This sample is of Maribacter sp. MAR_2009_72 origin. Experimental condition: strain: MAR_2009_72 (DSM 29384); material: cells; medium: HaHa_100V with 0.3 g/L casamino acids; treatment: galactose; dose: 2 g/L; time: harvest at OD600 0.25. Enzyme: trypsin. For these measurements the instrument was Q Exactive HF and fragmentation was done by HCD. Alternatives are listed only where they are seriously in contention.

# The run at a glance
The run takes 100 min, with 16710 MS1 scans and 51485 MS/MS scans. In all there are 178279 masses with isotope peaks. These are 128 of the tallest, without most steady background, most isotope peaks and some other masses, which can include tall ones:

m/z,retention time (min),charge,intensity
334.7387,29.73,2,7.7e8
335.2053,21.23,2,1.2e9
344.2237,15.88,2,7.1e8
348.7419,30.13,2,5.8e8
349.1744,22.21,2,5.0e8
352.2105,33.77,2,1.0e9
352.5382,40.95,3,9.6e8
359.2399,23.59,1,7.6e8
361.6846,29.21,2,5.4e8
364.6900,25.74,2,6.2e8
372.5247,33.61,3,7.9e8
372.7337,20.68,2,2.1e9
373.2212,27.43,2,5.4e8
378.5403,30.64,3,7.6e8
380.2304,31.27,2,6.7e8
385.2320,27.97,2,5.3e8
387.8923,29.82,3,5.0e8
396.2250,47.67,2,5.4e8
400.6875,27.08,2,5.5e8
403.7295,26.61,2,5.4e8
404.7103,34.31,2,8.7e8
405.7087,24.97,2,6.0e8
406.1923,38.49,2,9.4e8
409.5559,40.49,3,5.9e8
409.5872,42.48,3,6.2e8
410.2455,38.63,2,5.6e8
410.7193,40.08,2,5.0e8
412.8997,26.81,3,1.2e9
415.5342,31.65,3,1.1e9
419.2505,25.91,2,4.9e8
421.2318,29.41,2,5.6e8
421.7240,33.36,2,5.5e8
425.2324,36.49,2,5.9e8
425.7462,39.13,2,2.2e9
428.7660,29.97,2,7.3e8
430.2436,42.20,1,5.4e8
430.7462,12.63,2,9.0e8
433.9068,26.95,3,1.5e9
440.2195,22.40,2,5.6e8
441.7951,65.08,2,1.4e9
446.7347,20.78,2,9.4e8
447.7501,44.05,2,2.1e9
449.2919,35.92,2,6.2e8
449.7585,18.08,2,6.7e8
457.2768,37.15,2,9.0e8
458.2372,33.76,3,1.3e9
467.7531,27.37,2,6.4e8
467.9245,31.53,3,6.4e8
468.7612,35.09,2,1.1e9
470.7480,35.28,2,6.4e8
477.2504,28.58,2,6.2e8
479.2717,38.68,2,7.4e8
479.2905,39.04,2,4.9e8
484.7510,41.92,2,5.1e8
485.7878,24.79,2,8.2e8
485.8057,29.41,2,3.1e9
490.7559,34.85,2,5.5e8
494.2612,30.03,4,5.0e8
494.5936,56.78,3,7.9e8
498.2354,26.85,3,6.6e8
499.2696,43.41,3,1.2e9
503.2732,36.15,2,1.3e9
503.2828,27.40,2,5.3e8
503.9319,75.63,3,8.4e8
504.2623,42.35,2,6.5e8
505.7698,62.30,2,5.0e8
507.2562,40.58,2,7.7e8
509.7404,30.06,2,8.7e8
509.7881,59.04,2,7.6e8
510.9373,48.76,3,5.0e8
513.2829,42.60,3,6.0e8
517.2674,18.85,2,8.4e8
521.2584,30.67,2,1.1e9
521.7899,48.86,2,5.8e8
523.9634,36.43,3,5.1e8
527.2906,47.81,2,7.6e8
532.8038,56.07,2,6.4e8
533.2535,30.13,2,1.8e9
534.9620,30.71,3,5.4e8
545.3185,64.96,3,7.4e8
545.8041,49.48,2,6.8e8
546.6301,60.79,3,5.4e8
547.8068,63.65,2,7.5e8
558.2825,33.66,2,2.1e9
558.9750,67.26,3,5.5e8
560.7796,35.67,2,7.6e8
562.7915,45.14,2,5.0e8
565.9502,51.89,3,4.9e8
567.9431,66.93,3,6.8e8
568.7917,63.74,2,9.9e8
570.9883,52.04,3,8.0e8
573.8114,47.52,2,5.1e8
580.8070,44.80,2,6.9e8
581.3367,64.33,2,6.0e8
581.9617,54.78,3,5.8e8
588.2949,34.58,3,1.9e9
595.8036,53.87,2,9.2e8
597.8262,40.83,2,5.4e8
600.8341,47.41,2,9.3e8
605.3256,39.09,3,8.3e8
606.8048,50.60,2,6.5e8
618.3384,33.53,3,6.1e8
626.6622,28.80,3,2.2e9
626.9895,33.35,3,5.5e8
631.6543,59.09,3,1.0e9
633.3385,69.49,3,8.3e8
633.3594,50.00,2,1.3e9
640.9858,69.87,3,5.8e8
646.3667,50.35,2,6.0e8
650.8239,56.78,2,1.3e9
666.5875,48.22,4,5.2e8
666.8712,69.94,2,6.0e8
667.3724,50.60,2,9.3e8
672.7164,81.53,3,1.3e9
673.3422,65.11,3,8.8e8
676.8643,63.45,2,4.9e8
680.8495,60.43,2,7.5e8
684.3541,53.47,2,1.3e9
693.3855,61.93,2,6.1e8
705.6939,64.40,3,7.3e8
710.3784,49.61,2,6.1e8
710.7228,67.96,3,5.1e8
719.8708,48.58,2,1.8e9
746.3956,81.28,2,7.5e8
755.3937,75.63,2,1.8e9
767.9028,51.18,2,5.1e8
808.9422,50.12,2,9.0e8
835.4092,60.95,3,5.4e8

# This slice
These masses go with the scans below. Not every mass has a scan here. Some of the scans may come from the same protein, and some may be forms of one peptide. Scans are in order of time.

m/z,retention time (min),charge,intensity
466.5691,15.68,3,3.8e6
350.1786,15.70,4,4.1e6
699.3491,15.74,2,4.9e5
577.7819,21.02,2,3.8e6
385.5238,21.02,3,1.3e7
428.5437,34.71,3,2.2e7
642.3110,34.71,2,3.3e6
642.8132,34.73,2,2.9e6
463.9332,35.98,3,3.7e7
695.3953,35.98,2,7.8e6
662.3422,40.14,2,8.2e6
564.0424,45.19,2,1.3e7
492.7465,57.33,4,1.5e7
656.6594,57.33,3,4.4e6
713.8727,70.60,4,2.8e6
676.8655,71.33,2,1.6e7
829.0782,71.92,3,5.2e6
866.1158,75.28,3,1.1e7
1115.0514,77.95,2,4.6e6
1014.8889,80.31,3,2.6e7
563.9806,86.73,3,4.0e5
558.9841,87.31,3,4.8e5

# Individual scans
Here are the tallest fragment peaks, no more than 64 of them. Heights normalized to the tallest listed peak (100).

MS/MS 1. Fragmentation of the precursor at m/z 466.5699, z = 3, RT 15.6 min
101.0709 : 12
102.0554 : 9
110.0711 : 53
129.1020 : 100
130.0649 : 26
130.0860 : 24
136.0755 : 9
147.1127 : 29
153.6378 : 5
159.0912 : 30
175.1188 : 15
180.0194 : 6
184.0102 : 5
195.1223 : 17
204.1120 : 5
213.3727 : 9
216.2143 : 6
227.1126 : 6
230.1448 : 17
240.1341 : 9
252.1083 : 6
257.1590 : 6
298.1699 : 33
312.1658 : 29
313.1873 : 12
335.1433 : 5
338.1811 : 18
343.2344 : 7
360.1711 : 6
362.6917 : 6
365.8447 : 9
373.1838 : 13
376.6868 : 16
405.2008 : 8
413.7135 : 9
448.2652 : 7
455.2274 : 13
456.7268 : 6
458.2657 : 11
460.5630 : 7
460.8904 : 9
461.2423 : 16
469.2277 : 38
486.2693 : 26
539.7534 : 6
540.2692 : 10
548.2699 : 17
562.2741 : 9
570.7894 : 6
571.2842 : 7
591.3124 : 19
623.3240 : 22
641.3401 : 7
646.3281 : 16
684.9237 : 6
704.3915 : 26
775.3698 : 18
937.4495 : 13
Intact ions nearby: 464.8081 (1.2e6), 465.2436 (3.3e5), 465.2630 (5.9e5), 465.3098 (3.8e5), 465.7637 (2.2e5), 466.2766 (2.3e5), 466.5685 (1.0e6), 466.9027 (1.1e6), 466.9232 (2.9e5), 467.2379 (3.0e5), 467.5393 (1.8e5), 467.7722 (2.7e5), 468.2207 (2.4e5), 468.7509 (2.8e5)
Assignments:
m/z 147.1127: y1+
m/z 461.2423: y3+
m/z 646.3281: y5+
m/z 775.3698: y6+
m/z 456.7268: y7++
m/z 373.1838: b3+
m/z 486.2693: b4+
m/z 623.3240: b5+
m/z 312.1658: b5++
m/z 376.6868: b6++
m/z 405.2008: b7++
m/z 937.4495: b8+
m/z 469.2277: b8++
m/z 562.2741: b9++
m/z 129.1020: y1-H2O+
m/z 130.0860: y1-NH3+
m/z 257.1590: y2-H2O+
m/z 227.1126: b2-NH3+
m/z 460.5630: precursor-H2O+++
m/z 460.8904: precursor-NH3+++
m/z 101.0709: imm. Q
m/z 102.0554: imm. E
m/z 110.0711: imm. H
m/z 159.0912: imm. W
Sequence: SREIHEGQWQK - near certain, 99%
From: D-3-phosphoglycerate dehydrogenase (SAMN05192540_3401, A0A1H4TA86, Maribacter dokdonensis)

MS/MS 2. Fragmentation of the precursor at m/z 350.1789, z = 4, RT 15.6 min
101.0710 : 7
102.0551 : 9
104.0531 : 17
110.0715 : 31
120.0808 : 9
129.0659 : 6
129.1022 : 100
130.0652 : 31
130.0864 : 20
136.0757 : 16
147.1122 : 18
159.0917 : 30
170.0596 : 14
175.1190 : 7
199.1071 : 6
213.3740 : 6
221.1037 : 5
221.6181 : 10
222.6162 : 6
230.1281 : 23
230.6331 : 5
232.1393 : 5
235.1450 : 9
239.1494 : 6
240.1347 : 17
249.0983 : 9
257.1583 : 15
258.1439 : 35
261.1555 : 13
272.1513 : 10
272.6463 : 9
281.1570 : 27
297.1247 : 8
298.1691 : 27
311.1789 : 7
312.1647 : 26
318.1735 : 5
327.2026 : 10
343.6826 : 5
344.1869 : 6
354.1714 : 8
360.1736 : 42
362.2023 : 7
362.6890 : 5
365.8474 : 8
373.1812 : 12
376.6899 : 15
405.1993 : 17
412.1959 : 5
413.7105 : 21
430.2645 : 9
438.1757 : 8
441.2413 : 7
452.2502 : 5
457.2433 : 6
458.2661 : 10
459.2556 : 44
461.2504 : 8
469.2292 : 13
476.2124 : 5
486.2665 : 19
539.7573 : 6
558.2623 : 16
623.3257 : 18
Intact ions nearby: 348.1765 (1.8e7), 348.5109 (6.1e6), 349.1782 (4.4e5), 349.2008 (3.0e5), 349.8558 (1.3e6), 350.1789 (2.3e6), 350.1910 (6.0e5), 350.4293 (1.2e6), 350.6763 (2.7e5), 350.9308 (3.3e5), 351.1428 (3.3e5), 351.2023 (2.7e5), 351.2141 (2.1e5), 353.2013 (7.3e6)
Same neutral mass as scan 1, in a different charge state and at about the same time. Shared peaks include scan 1's b4+, b5+, b5++, b6++, b7++, b8++, y1+ and y3+.
Assignments:
m/z 147.1122: y1+
m/z 461.2504: y3+
m/z 373.1812: b3+
m/z 486.2665: b4+
m/z 623.3257: b5+
m/z 312.1647: b5++
m/z 376.6899: b6++
m/z 405.1993: b7++
m/z 469.2292: b8++
m/z 129.1022: y1-H2O+
m/z 130.0864: y1-NH3+
m/z 257.1583: y2-H2O+
m/z 258.1439: y2-NH3+
m/z 222.6162: y3-NH3++
m/z 101.0710: imm. Q
m/z 102.0551: imm. E
m/z 110.0715: imm. H
m/z 159.0917: imm. W
Sequence: SREIHEGQWQK - near certain, 99%
From: D-3-phosphoglycerate dehydrogenase (SAMN05192540_3401, A0A1H4TA86, Maribacter dokdonensis)

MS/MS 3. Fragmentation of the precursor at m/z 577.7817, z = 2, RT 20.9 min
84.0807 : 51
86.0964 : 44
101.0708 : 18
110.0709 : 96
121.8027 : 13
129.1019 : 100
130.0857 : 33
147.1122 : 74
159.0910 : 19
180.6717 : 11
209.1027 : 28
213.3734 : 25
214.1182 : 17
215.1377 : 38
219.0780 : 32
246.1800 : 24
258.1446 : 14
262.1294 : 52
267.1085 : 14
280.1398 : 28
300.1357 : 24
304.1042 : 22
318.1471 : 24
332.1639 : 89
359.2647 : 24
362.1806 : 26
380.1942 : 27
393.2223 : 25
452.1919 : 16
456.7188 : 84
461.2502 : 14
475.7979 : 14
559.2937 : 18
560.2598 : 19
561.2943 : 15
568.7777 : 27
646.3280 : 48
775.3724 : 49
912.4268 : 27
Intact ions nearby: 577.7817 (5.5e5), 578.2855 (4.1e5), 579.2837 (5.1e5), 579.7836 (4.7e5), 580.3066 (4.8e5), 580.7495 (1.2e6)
Compared with scan 2, the neutral mass is about 243.14 Da lighter. Recurring here: that scan's y1+ and y3+. Shifted by that mass: that scan's b5+ to 380.1942 (b3+ here).
Assignments:
m/z 147.1122: y1+
m/z 461.2502: y3+
m/z 646.3280: y5+
m/z 775.3724: y6+
m/z 912.4268: y7+
m/z 456.7188: y7++
m/z 380.1942: b3+
m/z 129.1019: y1-H2O+
m/z 130.0857: y1-NH3+
m/z 258.1446: y2-NH3+
m/z 362.1806: b3-H2O+
m/z 215.1377: a2+
m/z 568.7777: precursor-H2O++
m/z 267.1085: int HE
m/z 84.0807: imm. K-NH3
m/z 86.0964: imm. L/I
m/z 101.0708: imm. Q
m/z 110.0709: imm. H
m/z 159.0910: imm. W
Sequence: EIHEGQWQK - very likely, 90%
From: D-3-phosphoglycerate dehydrogenase (SAMN05192540_3401, A0A1H4TA86, Maribacter dokdonensis)

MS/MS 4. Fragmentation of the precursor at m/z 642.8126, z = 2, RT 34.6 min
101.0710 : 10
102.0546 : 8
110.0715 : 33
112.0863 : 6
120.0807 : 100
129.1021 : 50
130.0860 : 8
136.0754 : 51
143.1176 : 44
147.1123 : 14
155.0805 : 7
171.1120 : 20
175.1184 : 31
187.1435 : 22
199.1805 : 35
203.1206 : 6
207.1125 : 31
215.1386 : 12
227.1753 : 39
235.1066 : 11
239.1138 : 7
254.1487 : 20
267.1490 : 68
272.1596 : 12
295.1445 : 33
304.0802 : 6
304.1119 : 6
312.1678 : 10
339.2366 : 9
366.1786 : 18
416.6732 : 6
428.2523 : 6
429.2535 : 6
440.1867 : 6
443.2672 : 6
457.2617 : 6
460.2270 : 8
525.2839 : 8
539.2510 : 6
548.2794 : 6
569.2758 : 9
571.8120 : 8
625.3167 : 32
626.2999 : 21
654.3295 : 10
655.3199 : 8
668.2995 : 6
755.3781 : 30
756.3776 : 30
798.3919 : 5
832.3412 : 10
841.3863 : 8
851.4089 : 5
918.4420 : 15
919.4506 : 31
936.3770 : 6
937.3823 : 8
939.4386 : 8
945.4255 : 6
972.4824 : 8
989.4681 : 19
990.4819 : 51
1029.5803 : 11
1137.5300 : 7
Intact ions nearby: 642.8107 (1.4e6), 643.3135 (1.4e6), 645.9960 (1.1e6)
Assignments:
m/z 175.1184: y1+
m/z 525.2839: y4+
m/z 654.3295: y5+
m/z 755.3781: y6+
m/z 918.4420: y7+
m/z 989.4681: y8+
m/z 295.1445: b2+
m/z 366.1786: b3+
m/z 267.1490: a2+
m/z 102.0546: imm. E
m/z 110.0715: imm. H
m/z 112.0863: imm. R-NH3
m/z 120.0807: imm. F
m/z 136.0754: imm. Y
m/z 756.3776: y6+ M+1
m/z 919.4506: y7+ M+1
Sequence: FFAYTENVHR as its M+1 isotope - near certain, 99%
From: D-3-phosphoglycerate dehydrogenase (SAMN05192540_3401, A0A1H4TA86, Maribacter dokdonensis)

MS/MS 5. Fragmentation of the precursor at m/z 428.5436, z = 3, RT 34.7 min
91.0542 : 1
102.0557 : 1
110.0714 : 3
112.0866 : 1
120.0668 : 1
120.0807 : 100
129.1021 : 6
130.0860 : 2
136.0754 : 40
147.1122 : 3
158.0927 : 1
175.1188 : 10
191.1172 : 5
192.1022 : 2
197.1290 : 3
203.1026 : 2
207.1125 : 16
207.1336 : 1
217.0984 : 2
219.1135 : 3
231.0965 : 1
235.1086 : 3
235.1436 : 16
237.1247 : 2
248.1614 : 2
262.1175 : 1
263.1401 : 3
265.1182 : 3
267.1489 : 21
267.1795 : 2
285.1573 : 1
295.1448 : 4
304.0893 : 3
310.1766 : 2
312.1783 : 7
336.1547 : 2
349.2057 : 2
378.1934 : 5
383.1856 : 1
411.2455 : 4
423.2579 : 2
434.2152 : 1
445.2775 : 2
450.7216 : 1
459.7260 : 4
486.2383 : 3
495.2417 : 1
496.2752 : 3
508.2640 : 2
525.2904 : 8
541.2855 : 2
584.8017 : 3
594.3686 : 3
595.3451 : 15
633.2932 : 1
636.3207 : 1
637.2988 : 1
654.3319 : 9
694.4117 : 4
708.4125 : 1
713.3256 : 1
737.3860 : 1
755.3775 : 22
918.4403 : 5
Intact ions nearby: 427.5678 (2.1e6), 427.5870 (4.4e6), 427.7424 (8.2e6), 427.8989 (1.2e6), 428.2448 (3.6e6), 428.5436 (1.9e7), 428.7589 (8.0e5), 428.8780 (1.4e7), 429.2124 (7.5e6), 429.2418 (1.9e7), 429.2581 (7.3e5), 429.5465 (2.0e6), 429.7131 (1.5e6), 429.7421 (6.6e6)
Assignments:
m/z 175.1188: y1+
m/z 312.1783: y2+
m/z 411.2455: y3+
m/z 525.2904: y4+
m/z 654.3319: y5+
m/z 755.3775: y6+
m/z 378.1934: y6++
m/z 918.4403: y7+
m/z 459.7260: y7++
m/z 495.2417: y8++
m/z 295.1448: b2+
m/z 158.0927: y1-NH3+
m/z 508.2640: y4-NH3+
m/z 636.3207: y5-H2O+
m/z 637.2988: y5-NH3+
m/z 450.7216: y7-H2O++
m/z 486.2383: y8-H2O++
m/z 267.1489: a2+
m/z 191.1172: int FA-CO
m/z 203.1026: int TE-CO
m/z 207.1125: int AY-CO
m/z 219.1135: int FA
m/z 231.0965: int TE
m/z 235.1086: int AY
m/z 237.1247: int YT-CO
m/z 265.1182: int YT
m/z 336.1547: int AYT
m/z 102.0557: imm. E
m/z 110.0714: imm. H
m/z 112.0866: imm. R-NH3
m/z 120.0807: imm. F
m/z 136.0754: imm. Y
Sequence: FFAYTENVHR - near certain, 99%
From: D-3-phosphoglycerate dehydrogenase (SAMN05192540_3401, A0A1H4TA86, Maribacter dokdonensis)
Likely also present: YVVFTTK (2+, m/z 429.24): y1+ 147.1122, y2+ 248.1614, b2+ 263.1401, y3+ 349.2057, y4+ 496.2752, y5+ 595.3451, y6+ 694.4117

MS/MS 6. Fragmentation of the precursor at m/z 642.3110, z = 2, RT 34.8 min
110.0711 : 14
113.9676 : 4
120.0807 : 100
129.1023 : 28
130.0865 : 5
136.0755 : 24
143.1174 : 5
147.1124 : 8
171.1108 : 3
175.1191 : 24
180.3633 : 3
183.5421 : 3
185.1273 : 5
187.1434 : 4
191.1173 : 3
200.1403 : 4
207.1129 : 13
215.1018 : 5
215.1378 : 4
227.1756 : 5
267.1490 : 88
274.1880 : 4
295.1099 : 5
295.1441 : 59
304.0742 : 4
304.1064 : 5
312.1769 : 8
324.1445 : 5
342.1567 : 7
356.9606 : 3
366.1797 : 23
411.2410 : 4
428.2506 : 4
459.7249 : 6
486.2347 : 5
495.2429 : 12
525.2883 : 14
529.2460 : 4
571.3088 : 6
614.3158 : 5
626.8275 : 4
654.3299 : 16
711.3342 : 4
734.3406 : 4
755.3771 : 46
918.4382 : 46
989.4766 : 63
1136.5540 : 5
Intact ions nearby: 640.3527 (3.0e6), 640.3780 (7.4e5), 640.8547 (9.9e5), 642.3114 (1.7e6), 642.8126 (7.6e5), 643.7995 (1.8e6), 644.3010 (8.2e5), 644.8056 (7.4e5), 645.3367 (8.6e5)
Same neutral mass as scan 5, at another charge and at about the same time. Shared peaks include that scan's y2+, y3+, y4+, y5+, y6+, y7+, y7++ and y8++.
Assignments:
m/z 175.1191: y1+
m/z 312.1769: y2+
m/z 411.2410: y3+
m/z 525.2883: y4+
m/z 654.3299: y5+
m/z 755.3771: y6+
m/z 918.4382: y7+
m/z 459.7249: y7++
m/z 989.4766: y8+
m/z 495.2429: y8++
m/z 1136.5540: y9+
m/z 295.1441: b2+
m/z 366.1797: b3+
m/z 529.2460: b4+
m/z 486.2347: y8-H2O++
m/z 267.1490: a2+
m/z 110.0711: imm. H
m/z 120.0807: imm. F
m/z 136.0755: imm. Y
Sequence: FFAYTENVHR - near certain, 99%
From: D-3-phosphoglycerate dehydrogenase (SAMN05192540_3401, A0A1H4TA86, Maribacter dokdonensis)

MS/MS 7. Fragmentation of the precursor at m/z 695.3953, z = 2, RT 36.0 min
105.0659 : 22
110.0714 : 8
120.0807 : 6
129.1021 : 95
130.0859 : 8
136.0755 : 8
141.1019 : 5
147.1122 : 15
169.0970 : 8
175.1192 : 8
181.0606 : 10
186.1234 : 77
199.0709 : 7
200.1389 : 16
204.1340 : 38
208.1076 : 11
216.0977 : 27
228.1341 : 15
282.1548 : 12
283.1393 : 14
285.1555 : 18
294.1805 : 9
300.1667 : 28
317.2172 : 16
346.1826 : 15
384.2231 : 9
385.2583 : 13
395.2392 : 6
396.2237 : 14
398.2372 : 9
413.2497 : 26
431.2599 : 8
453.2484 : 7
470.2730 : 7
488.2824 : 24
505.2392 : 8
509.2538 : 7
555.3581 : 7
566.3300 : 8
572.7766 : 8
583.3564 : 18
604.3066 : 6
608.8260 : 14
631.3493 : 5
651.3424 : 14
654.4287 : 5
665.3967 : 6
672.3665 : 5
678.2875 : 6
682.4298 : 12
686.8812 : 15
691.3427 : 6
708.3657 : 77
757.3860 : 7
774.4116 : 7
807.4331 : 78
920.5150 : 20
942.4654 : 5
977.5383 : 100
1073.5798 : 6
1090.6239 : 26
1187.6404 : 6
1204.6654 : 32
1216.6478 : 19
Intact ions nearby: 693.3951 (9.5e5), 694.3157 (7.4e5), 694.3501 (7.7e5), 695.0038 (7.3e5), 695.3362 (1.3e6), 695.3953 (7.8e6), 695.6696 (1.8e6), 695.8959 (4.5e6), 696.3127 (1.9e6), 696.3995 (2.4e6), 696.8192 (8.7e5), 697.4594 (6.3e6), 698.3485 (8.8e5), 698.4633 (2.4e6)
Assignments:
m/z 147.1122: y1+
m/z 204.1340: y2+
m/z 317.2172: y3+
m/z 431.2599: y4+
m/z 488.2824: y5+
m/z 651.3424: y6+
m/z 708.3657: y7+
m/z 807.4331: y8+
m/z 920.5150: y9+
m/z 977.5383: y10+
m/z 1090.6239: y11+
m/z 1204.6654: y12+
m/z 186.1234: b2+
m/z 300.1667: b3+
m/z 413.2497: b4+
m/z 470.2730: b5+
m/z 583.3564: b6+
m/z 682.4298: b7+
m/z 1073.5798: b11+
m/z 129.1021: y1-H2O+
m/z 130.0859: y1-NH3+
m/z 691.3427: y7-NH3+
m/z 1187.6404: y12-NH3+
m/z 169.0970: b2-NH3+
m/z 282.1548: b3-H2O+
m/z 283.1393: b3-NH3+
m/z 395.2392: b4-H2O+
m/z 396.2237: b4-NH3+
m/z 453.2484: b5-NH3+
m/z 566.3300: b6-NH3+
m/z 665.3967: b7-NH3+
m/z 555.3581: a6+
m/z 654.4287: a7+
m/z 686.8812: precursor-NH3++
m/z 200.1389: int NL-CO
m/z 228.1341: int NL
m/z 285.1555: int NLG
m/z 398.2372: int NLGI
m/z 136.0755: imm. Y
Sequence: GKNLGIVGYGNIGK - near certain, 99%
From: D-3-phosphoglycerate dehydrogenase (SAMN05192540_3401, A0A1H4TA86, Maribacter dokdonensis)

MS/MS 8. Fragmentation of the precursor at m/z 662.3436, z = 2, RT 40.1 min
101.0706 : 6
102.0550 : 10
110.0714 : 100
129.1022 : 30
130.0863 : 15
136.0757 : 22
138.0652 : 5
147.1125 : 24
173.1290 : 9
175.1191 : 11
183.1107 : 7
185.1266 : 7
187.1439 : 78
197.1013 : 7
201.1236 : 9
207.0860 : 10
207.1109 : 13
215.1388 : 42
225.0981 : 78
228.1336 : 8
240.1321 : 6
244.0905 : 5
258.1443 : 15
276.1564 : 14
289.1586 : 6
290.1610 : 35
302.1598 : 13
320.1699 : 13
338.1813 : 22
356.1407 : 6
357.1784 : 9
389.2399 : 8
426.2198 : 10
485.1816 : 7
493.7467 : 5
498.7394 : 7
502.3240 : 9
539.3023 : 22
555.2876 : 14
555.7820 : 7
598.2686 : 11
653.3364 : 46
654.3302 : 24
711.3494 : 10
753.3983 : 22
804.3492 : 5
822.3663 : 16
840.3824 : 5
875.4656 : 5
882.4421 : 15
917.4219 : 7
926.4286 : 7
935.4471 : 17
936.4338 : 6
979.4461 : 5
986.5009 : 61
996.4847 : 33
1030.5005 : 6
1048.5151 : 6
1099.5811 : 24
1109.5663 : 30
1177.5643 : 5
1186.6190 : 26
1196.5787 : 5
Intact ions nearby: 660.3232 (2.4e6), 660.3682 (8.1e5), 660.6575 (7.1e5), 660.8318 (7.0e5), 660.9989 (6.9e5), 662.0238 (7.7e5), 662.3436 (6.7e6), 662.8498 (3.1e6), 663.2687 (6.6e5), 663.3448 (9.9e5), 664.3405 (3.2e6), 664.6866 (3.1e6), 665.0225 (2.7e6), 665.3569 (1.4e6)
Assignments:
m/z 147.1125: y1+
m/z 276.1564: y2+
m/z 389.2399: y3+
m/z 502.3240: y4+
m/z 986.5009: y8+
m/z 493.7467: y8++
m/z 1099.5811: y9+
m/z 1186.6190: y10+
m/z 225.0981: b2+
m/z 338.1813: b3+
m/z 822.3663: b7+
m/z 935.4471: b8+
m/z 1048.5151: b9+
m/z 1177.5643: b10+
m/z 129.1022: y1-H2O+
m/z 130.0863: y1-NH3+
m/z 258.1443: y2-H2O+
m/z 207.0860: b2-H2O+
m/z 320.1699: b3-H2O+
m/z 804.3492: b7-H2O+
m/z 917.4219: b8-H2O+
m/z 197.1013: a2+
m/z 653.3364: precursor-H2O++
m/z 173.1290: int SL-CO
m/z 183.1107: int SL-H2O
m/z 201.1236: int SL
m/z 598.2686: int PEEEL
m/z 102.0550: imm. E
m/z 110.0714: imm. H
Sequence: HSLPEEELIEK - toss-up, 50%; else HSLPEEELLEK - toss-up, 50%
Mass alone cannot separate the I and L versions.
From: D-3-phosphoglycerate dehydrogenase (SAMN05192540_3401, A0A1H4TA86, Maribacter dokdonensis)

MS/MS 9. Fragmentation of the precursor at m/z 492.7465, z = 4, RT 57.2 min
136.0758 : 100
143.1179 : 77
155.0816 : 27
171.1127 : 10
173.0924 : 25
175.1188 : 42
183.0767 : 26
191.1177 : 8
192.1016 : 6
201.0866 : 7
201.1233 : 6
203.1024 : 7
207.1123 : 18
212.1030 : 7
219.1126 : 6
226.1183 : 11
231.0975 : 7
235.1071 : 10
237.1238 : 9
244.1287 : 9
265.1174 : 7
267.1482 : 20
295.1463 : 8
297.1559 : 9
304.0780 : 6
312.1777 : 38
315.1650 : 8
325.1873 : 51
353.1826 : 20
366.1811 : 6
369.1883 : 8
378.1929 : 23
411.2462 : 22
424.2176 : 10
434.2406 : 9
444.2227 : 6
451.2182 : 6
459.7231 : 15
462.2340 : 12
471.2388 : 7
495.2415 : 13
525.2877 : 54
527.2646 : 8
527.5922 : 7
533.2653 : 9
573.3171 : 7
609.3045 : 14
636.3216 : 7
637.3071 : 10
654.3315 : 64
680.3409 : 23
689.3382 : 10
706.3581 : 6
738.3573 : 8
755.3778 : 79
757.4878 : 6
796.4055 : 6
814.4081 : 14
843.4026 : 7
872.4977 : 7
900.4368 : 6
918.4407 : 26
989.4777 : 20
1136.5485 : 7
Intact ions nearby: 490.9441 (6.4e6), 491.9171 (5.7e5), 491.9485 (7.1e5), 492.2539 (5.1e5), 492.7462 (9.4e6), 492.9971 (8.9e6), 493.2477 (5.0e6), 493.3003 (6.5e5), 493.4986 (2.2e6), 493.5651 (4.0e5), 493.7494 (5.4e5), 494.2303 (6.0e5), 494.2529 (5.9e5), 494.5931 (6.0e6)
Relative to scan 5, this peptide measures about 684.35 Da heavier. Recurring here: that scan's y3+, y4+, y5+, y6+, y6++, y7+, y7++ and y8++.
Assignments:
m/z 175.1188: y1+
m/z 312.1777: y2+
m/z 411.2462: y3+
m/z 525.2877: y4+
m/z 654.3315: y5+
m/z 755.3778: y6+
m/z 378.1929: y6++
m/z 918.4407: y7+
m/z 459.7231: y7++
m/z 989.4777: y8+
m/z 495.2415: y8++
m/z 1136.5485: y9+
m/z 706.3581: y11++
m/z 471.2388: y11+++
m/z 533.2653: y13+++
m/z 201.0866: b2+
m/z 636.3216: y5-H2O+
m/z 637.3071: y5-NH3+
m/z 738.3573: y6-NH3+
m/z 369.1883: y6-H2O++
m/z 900.4368: y7-H2O+
m/z 183.0767: b2-H2O+
m/z 353.1826: b4-H2O+
m/z 424.2176: b5-H2O+
m/z 814.4081: b8-H2O+
m/z 173.0924: a2+
m/z 143.1179: int GI-CO
m/z 171.1127: int GI
m/z 191.1177: int FA-CO
m/z 203.1024: int TE-CO
m/z 207.1123: int AY-CO
m/z 219.1126: int FA
m/z 231.0975: int TE
m/z 235.1071: int AY
m/z 237.1238: int YT-CO
m/z 244.1287: int DK
m/z 265.1174: int YT
m/z 315.1650: int ADK
m/z 366.1811: int FFA
m/z 462.2340: int ADKF
m/z 136.0758: imm. Y
Sequence: EAGIADKFFAYTENVHR - near certain, 99%
From: D-3-phosphoglycerate dehydrogenase (SAMN05192540_3401, A0A1H4TA86, Maribacter dokdonensis)

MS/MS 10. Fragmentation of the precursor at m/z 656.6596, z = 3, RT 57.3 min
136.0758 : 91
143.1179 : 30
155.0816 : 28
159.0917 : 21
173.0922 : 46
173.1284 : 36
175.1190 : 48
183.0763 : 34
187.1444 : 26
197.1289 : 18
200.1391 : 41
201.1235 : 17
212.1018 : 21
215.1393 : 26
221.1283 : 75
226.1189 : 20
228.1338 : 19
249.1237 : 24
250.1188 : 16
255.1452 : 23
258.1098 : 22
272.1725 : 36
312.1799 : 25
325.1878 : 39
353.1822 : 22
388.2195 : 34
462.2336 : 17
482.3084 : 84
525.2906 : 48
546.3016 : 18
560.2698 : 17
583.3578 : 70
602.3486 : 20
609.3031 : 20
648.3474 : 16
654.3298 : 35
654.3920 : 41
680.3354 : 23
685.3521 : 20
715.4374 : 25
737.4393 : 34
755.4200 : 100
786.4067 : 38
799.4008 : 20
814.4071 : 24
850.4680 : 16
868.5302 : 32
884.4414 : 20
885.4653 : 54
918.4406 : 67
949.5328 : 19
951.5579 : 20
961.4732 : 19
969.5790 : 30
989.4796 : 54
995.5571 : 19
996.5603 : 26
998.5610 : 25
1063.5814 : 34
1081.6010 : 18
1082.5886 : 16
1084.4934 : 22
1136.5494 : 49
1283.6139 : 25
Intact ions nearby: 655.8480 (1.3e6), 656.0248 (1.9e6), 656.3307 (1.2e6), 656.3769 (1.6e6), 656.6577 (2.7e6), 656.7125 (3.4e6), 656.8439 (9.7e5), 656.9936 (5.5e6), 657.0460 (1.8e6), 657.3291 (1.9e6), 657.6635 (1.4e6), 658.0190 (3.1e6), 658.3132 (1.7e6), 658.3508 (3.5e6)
Same neutral mass as scan 9, at another charge and at about the same time. Recurring here: that scan's y1+, y2+, y4+, y5+, y7+, y8+ and y9+.
Assignments:
m/z 175.1190: y1+
m/z 312.1799: y2+
m/z 525.2906: y4+
m/z 654.3298: y5+
m/z 918.4406: y7+
m/z 989.4796: y8+
m/z 1136.5494: y9+
m/z 1283.6139: y10+
m/z 799.4008: y13++
m/z 884.4414: y15++
m/z 258.1098: b3+
m/z 685.3521: b7+
m/z 560.2698: y9-NH3++
m/z 183.0763: b2-H2O+
m/z 353.1822: b4-H2O+
m/z 814.4071: b8-H2O+
m/z 961.4732: b9-H2O+
m/z 173.0922: a2+
m/z 462.2336: int ADKF
m/z 136.0758: imm. Y
Sequence: EAGIADKFFAYTENVHR - near certain, 99%
From: D-3-phosphoglycerate dehydrogenase (SAMN05192540_3401, A0A1H4TA86, Maribacter dokdonensis)

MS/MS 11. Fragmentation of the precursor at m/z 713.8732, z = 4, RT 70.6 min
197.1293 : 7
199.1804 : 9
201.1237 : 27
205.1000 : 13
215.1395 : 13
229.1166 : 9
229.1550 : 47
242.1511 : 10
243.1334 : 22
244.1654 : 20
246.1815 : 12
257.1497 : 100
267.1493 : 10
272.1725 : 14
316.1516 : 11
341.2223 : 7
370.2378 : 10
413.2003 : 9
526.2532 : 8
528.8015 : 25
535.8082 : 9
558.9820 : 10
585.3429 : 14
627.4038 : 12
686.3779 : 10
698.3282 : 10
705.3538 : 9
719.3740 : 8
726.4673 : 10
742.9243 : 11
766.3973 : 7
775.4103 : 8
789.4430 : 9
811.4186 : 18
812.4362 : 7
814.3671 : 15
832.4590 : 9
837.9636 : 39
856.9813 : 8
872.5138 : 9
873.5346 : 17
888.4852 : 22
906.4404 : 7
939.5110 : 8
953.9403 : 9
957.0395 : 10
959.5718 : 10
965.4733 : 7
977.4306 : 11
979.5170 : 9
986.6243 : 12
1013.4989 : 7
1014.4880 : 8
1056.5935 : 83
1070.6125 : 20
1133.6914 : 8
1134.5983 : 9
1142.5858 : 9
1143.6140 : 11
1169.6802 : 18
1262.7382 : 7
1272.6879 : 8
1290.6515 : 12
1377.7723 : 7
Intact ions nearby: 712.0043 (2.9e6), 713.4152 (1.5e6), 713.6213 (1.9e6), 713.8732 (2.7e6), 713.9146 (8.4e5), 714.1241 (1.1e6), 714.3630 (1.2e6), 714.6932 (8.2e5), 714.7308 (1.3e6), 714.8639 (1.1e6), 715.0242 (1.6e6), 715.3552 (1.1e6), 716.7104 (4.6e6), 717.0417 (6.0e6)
Assignments:
m/z 272.1725: y2+
m/z 627.4038: y5+
m/z 726.4673: y6+
m/z 873.5346: y7+
m/z 986.6243: y8+
m/z 1133.6914: y9+
m/z 1262.7382: y10+
m/z 1377.7723: y11+
m/z 789.4430: y13++
m/z 837.9636: y14++
m/z 558.9820: y14+++
m/z 888.4852: y15++
m/z 814.3671: b8+
m/z 977.4306: b9+
m/z 1290.6515: b23++
m/z 316.1516: int SLD
Sequence: EKAANNADYVTPSLDEFLFVNKLPR as its M+1 isotope - near certain, 99%
From: D-3-phosphoglycerate dehydrogenase (SAMN05192540_3401, A0A1H4TA86, Maribacter dokdonensis)

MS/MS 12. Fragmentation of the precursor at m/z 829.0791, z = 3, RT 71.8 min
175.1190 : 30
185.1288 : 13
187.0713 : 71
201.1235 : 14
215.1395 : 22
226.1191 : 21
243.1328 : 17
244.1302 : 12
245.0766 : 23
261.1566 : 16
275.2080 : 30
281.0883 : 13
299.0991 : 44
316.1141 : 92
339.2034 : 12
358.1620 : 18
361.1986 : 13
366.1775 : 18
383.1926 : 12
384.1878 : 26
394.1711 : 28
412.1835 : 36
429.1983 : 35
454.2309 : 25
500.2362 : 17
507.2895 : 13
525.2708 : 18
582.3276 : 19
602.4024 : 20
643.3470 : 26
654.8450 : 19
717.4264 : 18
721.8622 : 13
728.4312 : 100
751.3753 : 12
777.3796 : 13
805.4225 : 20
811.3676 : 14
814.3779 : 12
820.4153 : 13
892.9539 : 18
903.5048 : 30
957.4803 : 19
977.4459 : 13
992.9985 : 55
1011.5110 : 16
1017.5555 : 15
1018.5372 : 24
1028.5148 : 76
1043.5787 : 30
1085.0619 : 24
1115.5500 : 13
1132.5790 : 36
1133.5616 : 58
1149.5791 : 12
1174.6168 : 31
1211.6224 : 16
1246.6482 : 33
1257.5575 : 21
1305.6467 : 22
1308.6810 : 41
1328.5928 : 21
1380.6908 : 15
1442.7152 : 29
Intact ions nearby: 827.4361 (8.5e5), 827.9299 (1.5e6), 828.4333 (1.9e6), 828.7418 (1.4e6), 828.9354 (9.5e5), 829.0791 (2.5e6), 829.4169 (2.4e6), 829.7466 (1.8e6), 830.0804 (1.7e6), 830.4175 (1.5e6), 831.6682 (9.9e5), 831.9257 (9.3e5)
Assignments:
m/z 261.1566: y2+
m/z 507.2895: y4+
m/z 1011.5110: y8+
m/z 1211.6224: y10+
m/z 1308.6810: y11+
m/z 654.8450: y11++
m/z 814.3779: b8+
m/z 977.4459: b9+
m/z 244.1302: y2-NH3+
m/z 383.1926: b4-NH3+
m/z 1257.5575: b12-NH3+
Sequence: EKAANNADYVTPSLDEFLFVNK - very likely, 90%
From: D-3-phosphoglycerate dehydrogenase (SAMN05192540_3401, A0A1H4TA86, Maribacter dokdonensis)
Likely also present: ADELAAETIQHMMSEVPQLDKK (3+, m/z 828.74): b2+ 187.0713, y2+ 275.2080, b3+ 316.1141, b4+ 429.1983, b5+ 500.2362, y6+ 728.4312, y9+ 1043.5787, y10+ 1174.6168, y11+ 1305.6467, y12+ 1442.7152

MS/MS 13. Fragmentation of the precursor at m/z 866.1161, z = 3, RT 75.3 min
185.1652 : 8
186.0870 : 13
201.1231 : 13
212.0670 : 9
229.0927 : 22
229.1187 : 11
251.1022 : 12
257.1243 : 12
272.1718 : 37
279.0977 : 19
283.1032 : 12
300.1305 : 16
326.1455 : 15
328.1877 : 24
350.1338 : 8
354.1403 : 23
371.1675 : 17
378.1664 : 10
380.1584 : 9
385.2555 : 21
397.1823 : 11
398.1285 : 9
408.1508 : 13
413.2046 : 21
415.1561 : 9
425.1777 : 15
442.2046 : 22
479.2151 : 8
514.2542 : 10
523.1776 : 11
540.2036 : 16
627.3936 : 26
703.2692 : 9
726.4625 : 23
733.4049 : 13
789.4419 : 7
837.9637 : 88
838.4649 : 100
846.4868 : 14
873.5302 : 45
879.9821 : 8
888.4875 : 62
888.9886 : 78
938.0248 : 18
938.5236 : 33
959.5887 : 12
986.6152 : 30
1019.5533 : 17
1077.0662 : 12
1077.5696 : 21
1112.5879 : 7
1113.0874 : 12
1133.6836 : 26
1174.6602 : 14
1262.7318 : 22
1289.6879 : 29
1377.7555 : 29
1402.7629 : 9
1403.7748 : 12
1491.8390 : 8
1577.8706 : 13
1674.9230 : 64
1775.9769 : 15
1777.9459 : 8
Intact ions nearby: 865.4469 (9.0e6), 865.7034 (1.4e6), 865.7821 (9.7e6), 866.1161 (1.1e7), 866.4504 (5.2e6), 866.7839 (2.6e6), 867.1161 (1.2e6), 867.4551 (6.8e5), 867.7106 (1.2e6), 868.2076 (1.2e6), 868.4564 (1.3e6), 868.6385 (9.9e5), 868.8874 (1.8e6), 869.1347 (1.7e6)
Assignments:
m/z 272.1718: y2+
m/z 385.2555: y3+
m/z 627.3936: y5+
m/z 726.4625: y6+
m/z 873.5302: y7+
m/z 986.6152: y8+
m/z 1133.6836: y9+
m/z 1262.7318: y10+
m/z 1377.7555: y11+
m/z 1577.8706: y13+
m/z 789.4419: y13++
m/z 1674.9230: y14+
m/z 837.9637: y14++
m/z 1775.9769: y15+
m/z 888.4875: y15++
m/z 938.0248: y16++
m/z 1019.5533: y17++
m/z 1077.0662: y18++
m/z 1112.5879: y19++
m/z 257.1243: b3+
m/z 371.1675: b4+
m/z 442.2046: b5+
m/z 879.9821: y15-NH3++
m/z 354.1403: b4-NH3+
m/z 425.1777: b5-NH3+
m/z 540.2036: b6-NH3+
m/z 703.2692: b7-NH3+
m/z 186.0870: int AN
m/z 201.1231: int VT
m/z 229.0927: int NN
m/z 229.1187: int LD
m/z 251.1022: int DY-CO
m/z 279.0977: int DY
m/z 300.1305: int ANN
m/z 350.1338: int ADY
m/z 378.1664: int DYV
m/z 413.2046: int PSLD
m/z 415.1561: int NNAD
m/z 479.2151: int DYVT
m/z 838.4649: y14++ M+1
m/z 888.9886: y15++ M+1
m/z 938.5236: y16++ M+1
m/z 1077.5696: y18++ M+1
m/z 1113.0874: y19++ M+1
Sequence: AANNADYVTPSLDEFLFVNKLPR as its M+2 isotope - near certain, 99%
From: D-3-phosphoglycerate dehydrogenase (SAMN05192540_3401, A0A1H4TA86, Maribacter dokdonensis)

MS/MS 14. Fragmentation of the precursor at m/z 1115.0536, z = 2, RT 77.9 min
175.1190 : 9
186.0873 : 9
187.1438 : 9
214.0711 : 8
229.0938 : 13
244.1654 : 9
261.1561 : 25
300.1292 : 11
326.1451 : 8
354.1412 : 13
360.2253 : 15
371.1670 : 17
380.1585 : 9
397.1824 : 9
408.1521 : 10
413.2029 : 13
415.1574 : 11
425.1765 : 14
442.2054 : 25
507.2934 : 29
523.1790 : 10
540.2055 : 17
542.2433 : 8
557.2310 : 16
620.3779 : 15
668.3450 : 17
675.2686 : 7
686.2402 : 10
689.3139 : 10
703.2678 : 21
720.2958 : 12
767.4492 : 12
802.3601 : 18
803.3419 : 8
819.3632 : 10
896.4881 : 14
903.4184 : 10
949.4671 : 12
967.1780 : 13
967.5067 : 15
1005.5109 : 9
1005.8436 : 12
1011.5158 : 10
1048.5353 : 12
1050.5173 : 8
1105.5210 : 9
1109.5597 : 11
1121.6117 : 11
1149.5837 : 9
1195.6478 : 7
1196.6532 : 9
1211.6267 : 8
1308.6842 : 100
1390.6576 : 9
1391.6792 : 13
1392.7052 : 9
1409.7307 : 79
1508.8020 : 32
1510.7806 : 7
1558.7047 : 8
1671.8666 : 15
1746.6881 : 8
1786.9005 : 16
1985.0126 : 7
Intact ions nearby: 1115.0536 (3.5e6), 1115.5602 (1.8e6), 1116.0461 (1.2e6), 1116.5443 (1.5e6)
Assignments:
m/z 261.1561: y2+
m/z 360.2253: y3+
m/z 507.2934: y4+
m/z 620.3779: y5+
m/z 767.4492: y6+
m/z 896.4881: y7+
m/z 1011.5158: y8+
m/z 1211.6267: y10+
m/z 1308.6842: y11+
m/z 1409.7307: y12+
m/z 1508.8020: y13+
m/z 1671.8666: y14+
m/z 1786.9005: y15+
m/z 371.1670: b4+
m/z 442.2054: b5+
m/z 557.2310: b6+
m/z 720.2958: b7+
m/z 819.3632: b8+
m/z 1392.7052: y12-NH3+
m/z 354.1412: b4-NH3+
m/z 425.1765: b5-NH3+
m/z 540.2055: b6-NH3+
m/z 703.2678: b7-NH3+
m/z 186.0873: int AN
m/z 229.0938: int NN
m/z 300.1292: int ANN
m/z 413.2029: int PSLD
m/z 415.1574: int NNAD
m/z 542.2433: int PSLDE
m/z 689.3139: int PSLDEF
Sequence: AANNADYVTPSLDEFLFVNK as its M+1 isotope - near certain, 99%
From: D-3-phosphoglycerate dehydrogenase (SAMN05192540_3401, A0A1H4TA86, Maribacter dokdonensis)

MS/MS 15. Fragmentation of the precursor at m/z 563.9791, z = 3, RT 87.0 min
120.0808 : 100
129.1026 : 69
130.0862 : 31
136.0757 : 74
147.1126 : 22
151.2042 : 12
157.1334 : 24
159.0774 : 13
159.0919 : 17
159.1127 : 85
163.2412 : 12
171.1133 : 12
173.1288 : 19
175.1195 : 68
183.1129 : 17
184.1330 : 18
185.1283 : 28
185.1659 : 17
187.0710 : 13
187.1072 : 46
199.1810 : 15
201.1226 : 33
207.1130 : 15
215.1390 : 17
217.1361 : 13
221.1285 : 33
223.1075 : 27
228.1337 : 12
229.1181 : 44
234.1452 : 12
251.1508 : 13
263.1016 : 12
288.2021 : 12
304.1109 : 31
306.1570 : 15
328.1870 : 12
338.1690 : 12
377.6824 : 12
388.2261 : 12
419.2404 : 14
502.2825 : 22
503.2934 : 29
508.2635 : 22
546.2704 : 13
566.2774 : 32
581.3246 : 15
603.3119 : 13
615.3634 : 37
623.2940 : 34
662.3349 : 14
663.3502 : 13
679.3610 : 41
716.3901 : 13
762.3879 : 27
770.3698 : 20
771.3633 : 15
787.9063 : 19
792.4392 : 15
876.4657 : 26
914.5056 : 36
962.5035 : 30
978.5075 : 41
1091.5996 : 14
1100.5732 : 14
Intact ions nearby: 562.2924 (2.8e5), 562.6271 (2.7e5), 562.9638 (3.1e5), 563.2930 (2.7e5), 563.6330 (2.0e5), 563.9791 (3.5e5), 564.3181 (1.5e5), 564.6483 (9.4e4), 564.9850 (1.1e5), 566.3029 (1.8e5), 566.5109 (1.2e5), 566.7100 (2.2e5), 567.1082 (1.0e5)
Assignments:
m/z 175.1195: y1+
m/z 306.1570: y2+
m/z 419.2404: y3+
m/z 566.2774: y4+
m/z 679.3610: y5+
m/z 792.4392: y6+
m/z 978.5075: y8+
m/z 1091.5996: y9+
m/z 187.1072: b2+
m/z 502.2825: y4-CH4SO+
m/z 615.3634: y5-CH4SO+
m/z 662.3349: y5-NH3+
m/z 914.5056: y8-CH4SO+
m/z 581.3246: b6-H2O+
m/z 159.1127: a2+
m/z 328.1870: int VVE
Sequence: SVVELAIGEIIM(+15.99)LMR - near certain, 98%
From: D-3-phosphoglycerate dehydrogenase (SAMN05192540_3401, A0A1H4TA86, Maribacter dokdonensis)

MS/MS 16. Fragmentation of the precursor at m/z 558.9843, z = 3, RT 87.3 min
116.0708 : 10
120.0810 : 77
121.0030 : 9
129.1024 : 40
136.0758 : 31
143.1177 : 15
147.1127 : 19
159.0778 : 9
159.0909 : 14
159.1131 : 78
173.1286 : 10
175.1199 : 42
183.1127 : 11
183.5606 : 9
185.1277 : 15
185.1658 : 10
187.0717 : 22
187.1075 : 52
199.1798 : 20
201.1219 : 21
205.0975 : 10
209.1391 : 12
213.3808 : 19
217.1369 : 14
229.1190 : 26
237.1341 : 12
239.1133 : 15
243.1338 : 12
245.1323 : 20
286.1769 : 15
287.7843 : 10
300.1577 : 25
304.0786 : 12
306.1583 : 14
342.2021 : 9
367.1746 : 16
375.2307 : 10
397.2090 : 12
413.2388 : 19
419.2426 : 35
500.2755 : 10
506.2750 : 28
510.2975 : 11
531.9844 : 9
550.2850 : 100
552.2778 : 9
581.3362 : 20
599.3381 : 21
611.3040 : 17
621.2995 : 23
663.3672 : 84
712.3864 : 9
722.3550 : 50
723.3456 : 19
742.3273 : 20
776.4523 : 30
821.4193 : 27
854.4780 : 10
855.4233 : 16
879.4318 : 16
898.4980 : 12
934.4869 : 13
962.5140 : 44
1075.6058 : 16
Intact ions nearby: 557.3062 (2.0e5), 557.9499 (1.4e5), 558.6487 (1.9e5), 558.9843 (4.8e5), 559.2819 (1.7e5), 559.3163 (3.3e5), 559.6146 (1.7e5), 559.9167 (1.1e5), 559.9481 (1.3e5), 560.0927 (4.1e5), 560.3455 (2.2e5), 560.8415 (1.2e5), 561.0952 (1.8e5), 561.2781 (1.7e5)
Assignments:
m/z 175.1199: y1+
m/z 306.1583: y2+
m/z 419.2426: y3+
m/z 550.2850: y4+
m/z 663.3672: y5+
m/z 776.4523: y6+
m/z 962.5140: y8+
m/z 1075.6058: y9+
m/z 187.1075: b2+
m/z 286.1769: b3+
m/z 599.3381: b6+
m/z 898.4980: b9+
m/z 397.2090: b4-H2O+
m/z 510.2975: b5-H2O+
m/z 581.3362: b6-H2O+
m/z 159.1131: a2+
m/z 159.0778: int GE-CO
m/z 185.1277: int LA
m/z 187.0717: int GE
m/z 201.1219: int VE-CO
m/z 217.1369: int IM-CO
m/z 229.1190: int VE
m/z 243.1338: int EL
m/z 245.1323: int IM
m/z 300.1577: int IGE
m/z 342.2021: int VEL
m/z 413.2388: int VELA
Sequence: SVVELAIGEIIMLMR as its M+1 isotope - near certain, 99%
From: D-3-phosphoglycerate dehydrogenase (SAMN05192540_3401, A0A1H4TA86, Maribacter dokdonensis)

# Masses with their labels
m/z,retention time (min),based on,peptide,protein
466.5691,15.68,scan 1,SREIHEGQWQK,D-3-phosphoglycerate dehydrogenase (A0A1H4TA86)
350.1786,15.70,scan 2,SREIHEGQWQK,D-3-phosphoglycerate dehydrogenase (A0A1H4TA86)
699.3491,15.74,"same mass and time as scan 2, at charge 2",SREIHEGQWQK,D-3-phosphoglycerate dehydrogenase (A0A1H4TA86)
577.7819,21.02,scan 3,EIHEGQWQK,D-3-phosphoglycerate dehydrogenase (A0A1H4TA86)
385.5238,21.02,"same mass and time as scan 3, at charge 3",EIHEGQWQK,D-3-phosphoglycerate dehydrogenase (A0A1H4TA86)
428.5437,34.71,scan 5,FFAYTENVHR,D-3-phosphoglycerate dehydrogenase (A0A1H4TA86)
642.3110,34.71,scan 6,FFAYTENVHR,D-3-phosphoglycerate dehydrogenase (A0A1H4TA86)
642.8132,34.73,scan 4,FFAYTENVHR as its M+1 isotope,D-3-phosphoglycerate dehydrogenase (A0A1H4TA86)
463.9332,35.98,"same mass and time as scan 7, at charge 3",GKNLGIVGYGNIGK,D-3-phosphoglycerate dehydrogenase (A0A1H4TA86)
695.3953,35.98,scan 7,GKNLGIVGYGNIGK,D-3-phosphoglycerate dehydrogenase (A0A1H4TA86)
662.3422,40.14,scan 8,HSLPEEELIEK (I or L uncertain),D-3-phosphoglycerate dehydrogenase (A0A1H4TA86)
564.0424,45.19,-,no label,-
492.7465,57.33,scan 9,EAGIADKFFAYTENVHR,D-3-phosphoglycerate dehydrogenase (A0A1H4TA86)
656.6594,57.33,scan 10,EAGIADKFFAYTENVHR,D-3-phosphoglycerate dehydrogenase (A0A1H4TA86)
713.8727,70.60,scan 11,EKAANNADYVTPSLDEFLFVNKLPR as its M+1 isotope,D-3-phosphoglycerate dehydrogenase (A0A1H4TA86)
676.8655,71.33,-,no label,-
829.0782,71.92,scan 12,EKAANNADYVTPSLDEFLFVNK,D-3-phosphoglycerate dehydrogenase (A0A1H4TA86)
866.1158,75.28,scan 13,AANNADYVTPSLDEFLFVNKLPR as its M+2 isotope,D-3-phosphoglycerate dehydrogenase (A0A1H4TA86)
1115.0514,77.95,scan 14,AANNADYVTPSLDEFLFVNK as its M+1 isotope,D-3-phosphoglycerate dehydrogenase (A0A1H4TA86)
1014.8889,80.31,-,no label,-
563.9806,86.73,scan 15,SVVELAIGEIIM(+15.99)LMR,D-3-phosphoglycerate dehydrogenase (A0A1H4TA86)
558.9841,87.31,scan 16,SVVELAIGEIIMLMR as its M+1 isotope,D-3-phosphoglycerate dehydrogenase (A0A1H4TA86)

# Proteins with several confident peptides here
- Scans 1, 2, 3, 4, 5, 6, 7, 8, 9, 10, 11, 12, 13, 14, 15 and 16: 11 peptides of D-3-phosphoglycerate dehydrogenase (SAMN05192540_3401, A0A1H4TA86, Maribacter dokdonensis). These scans cover residues 185-226, 263-273, 334-348, 354-364 and 374-387 of its 631 residues.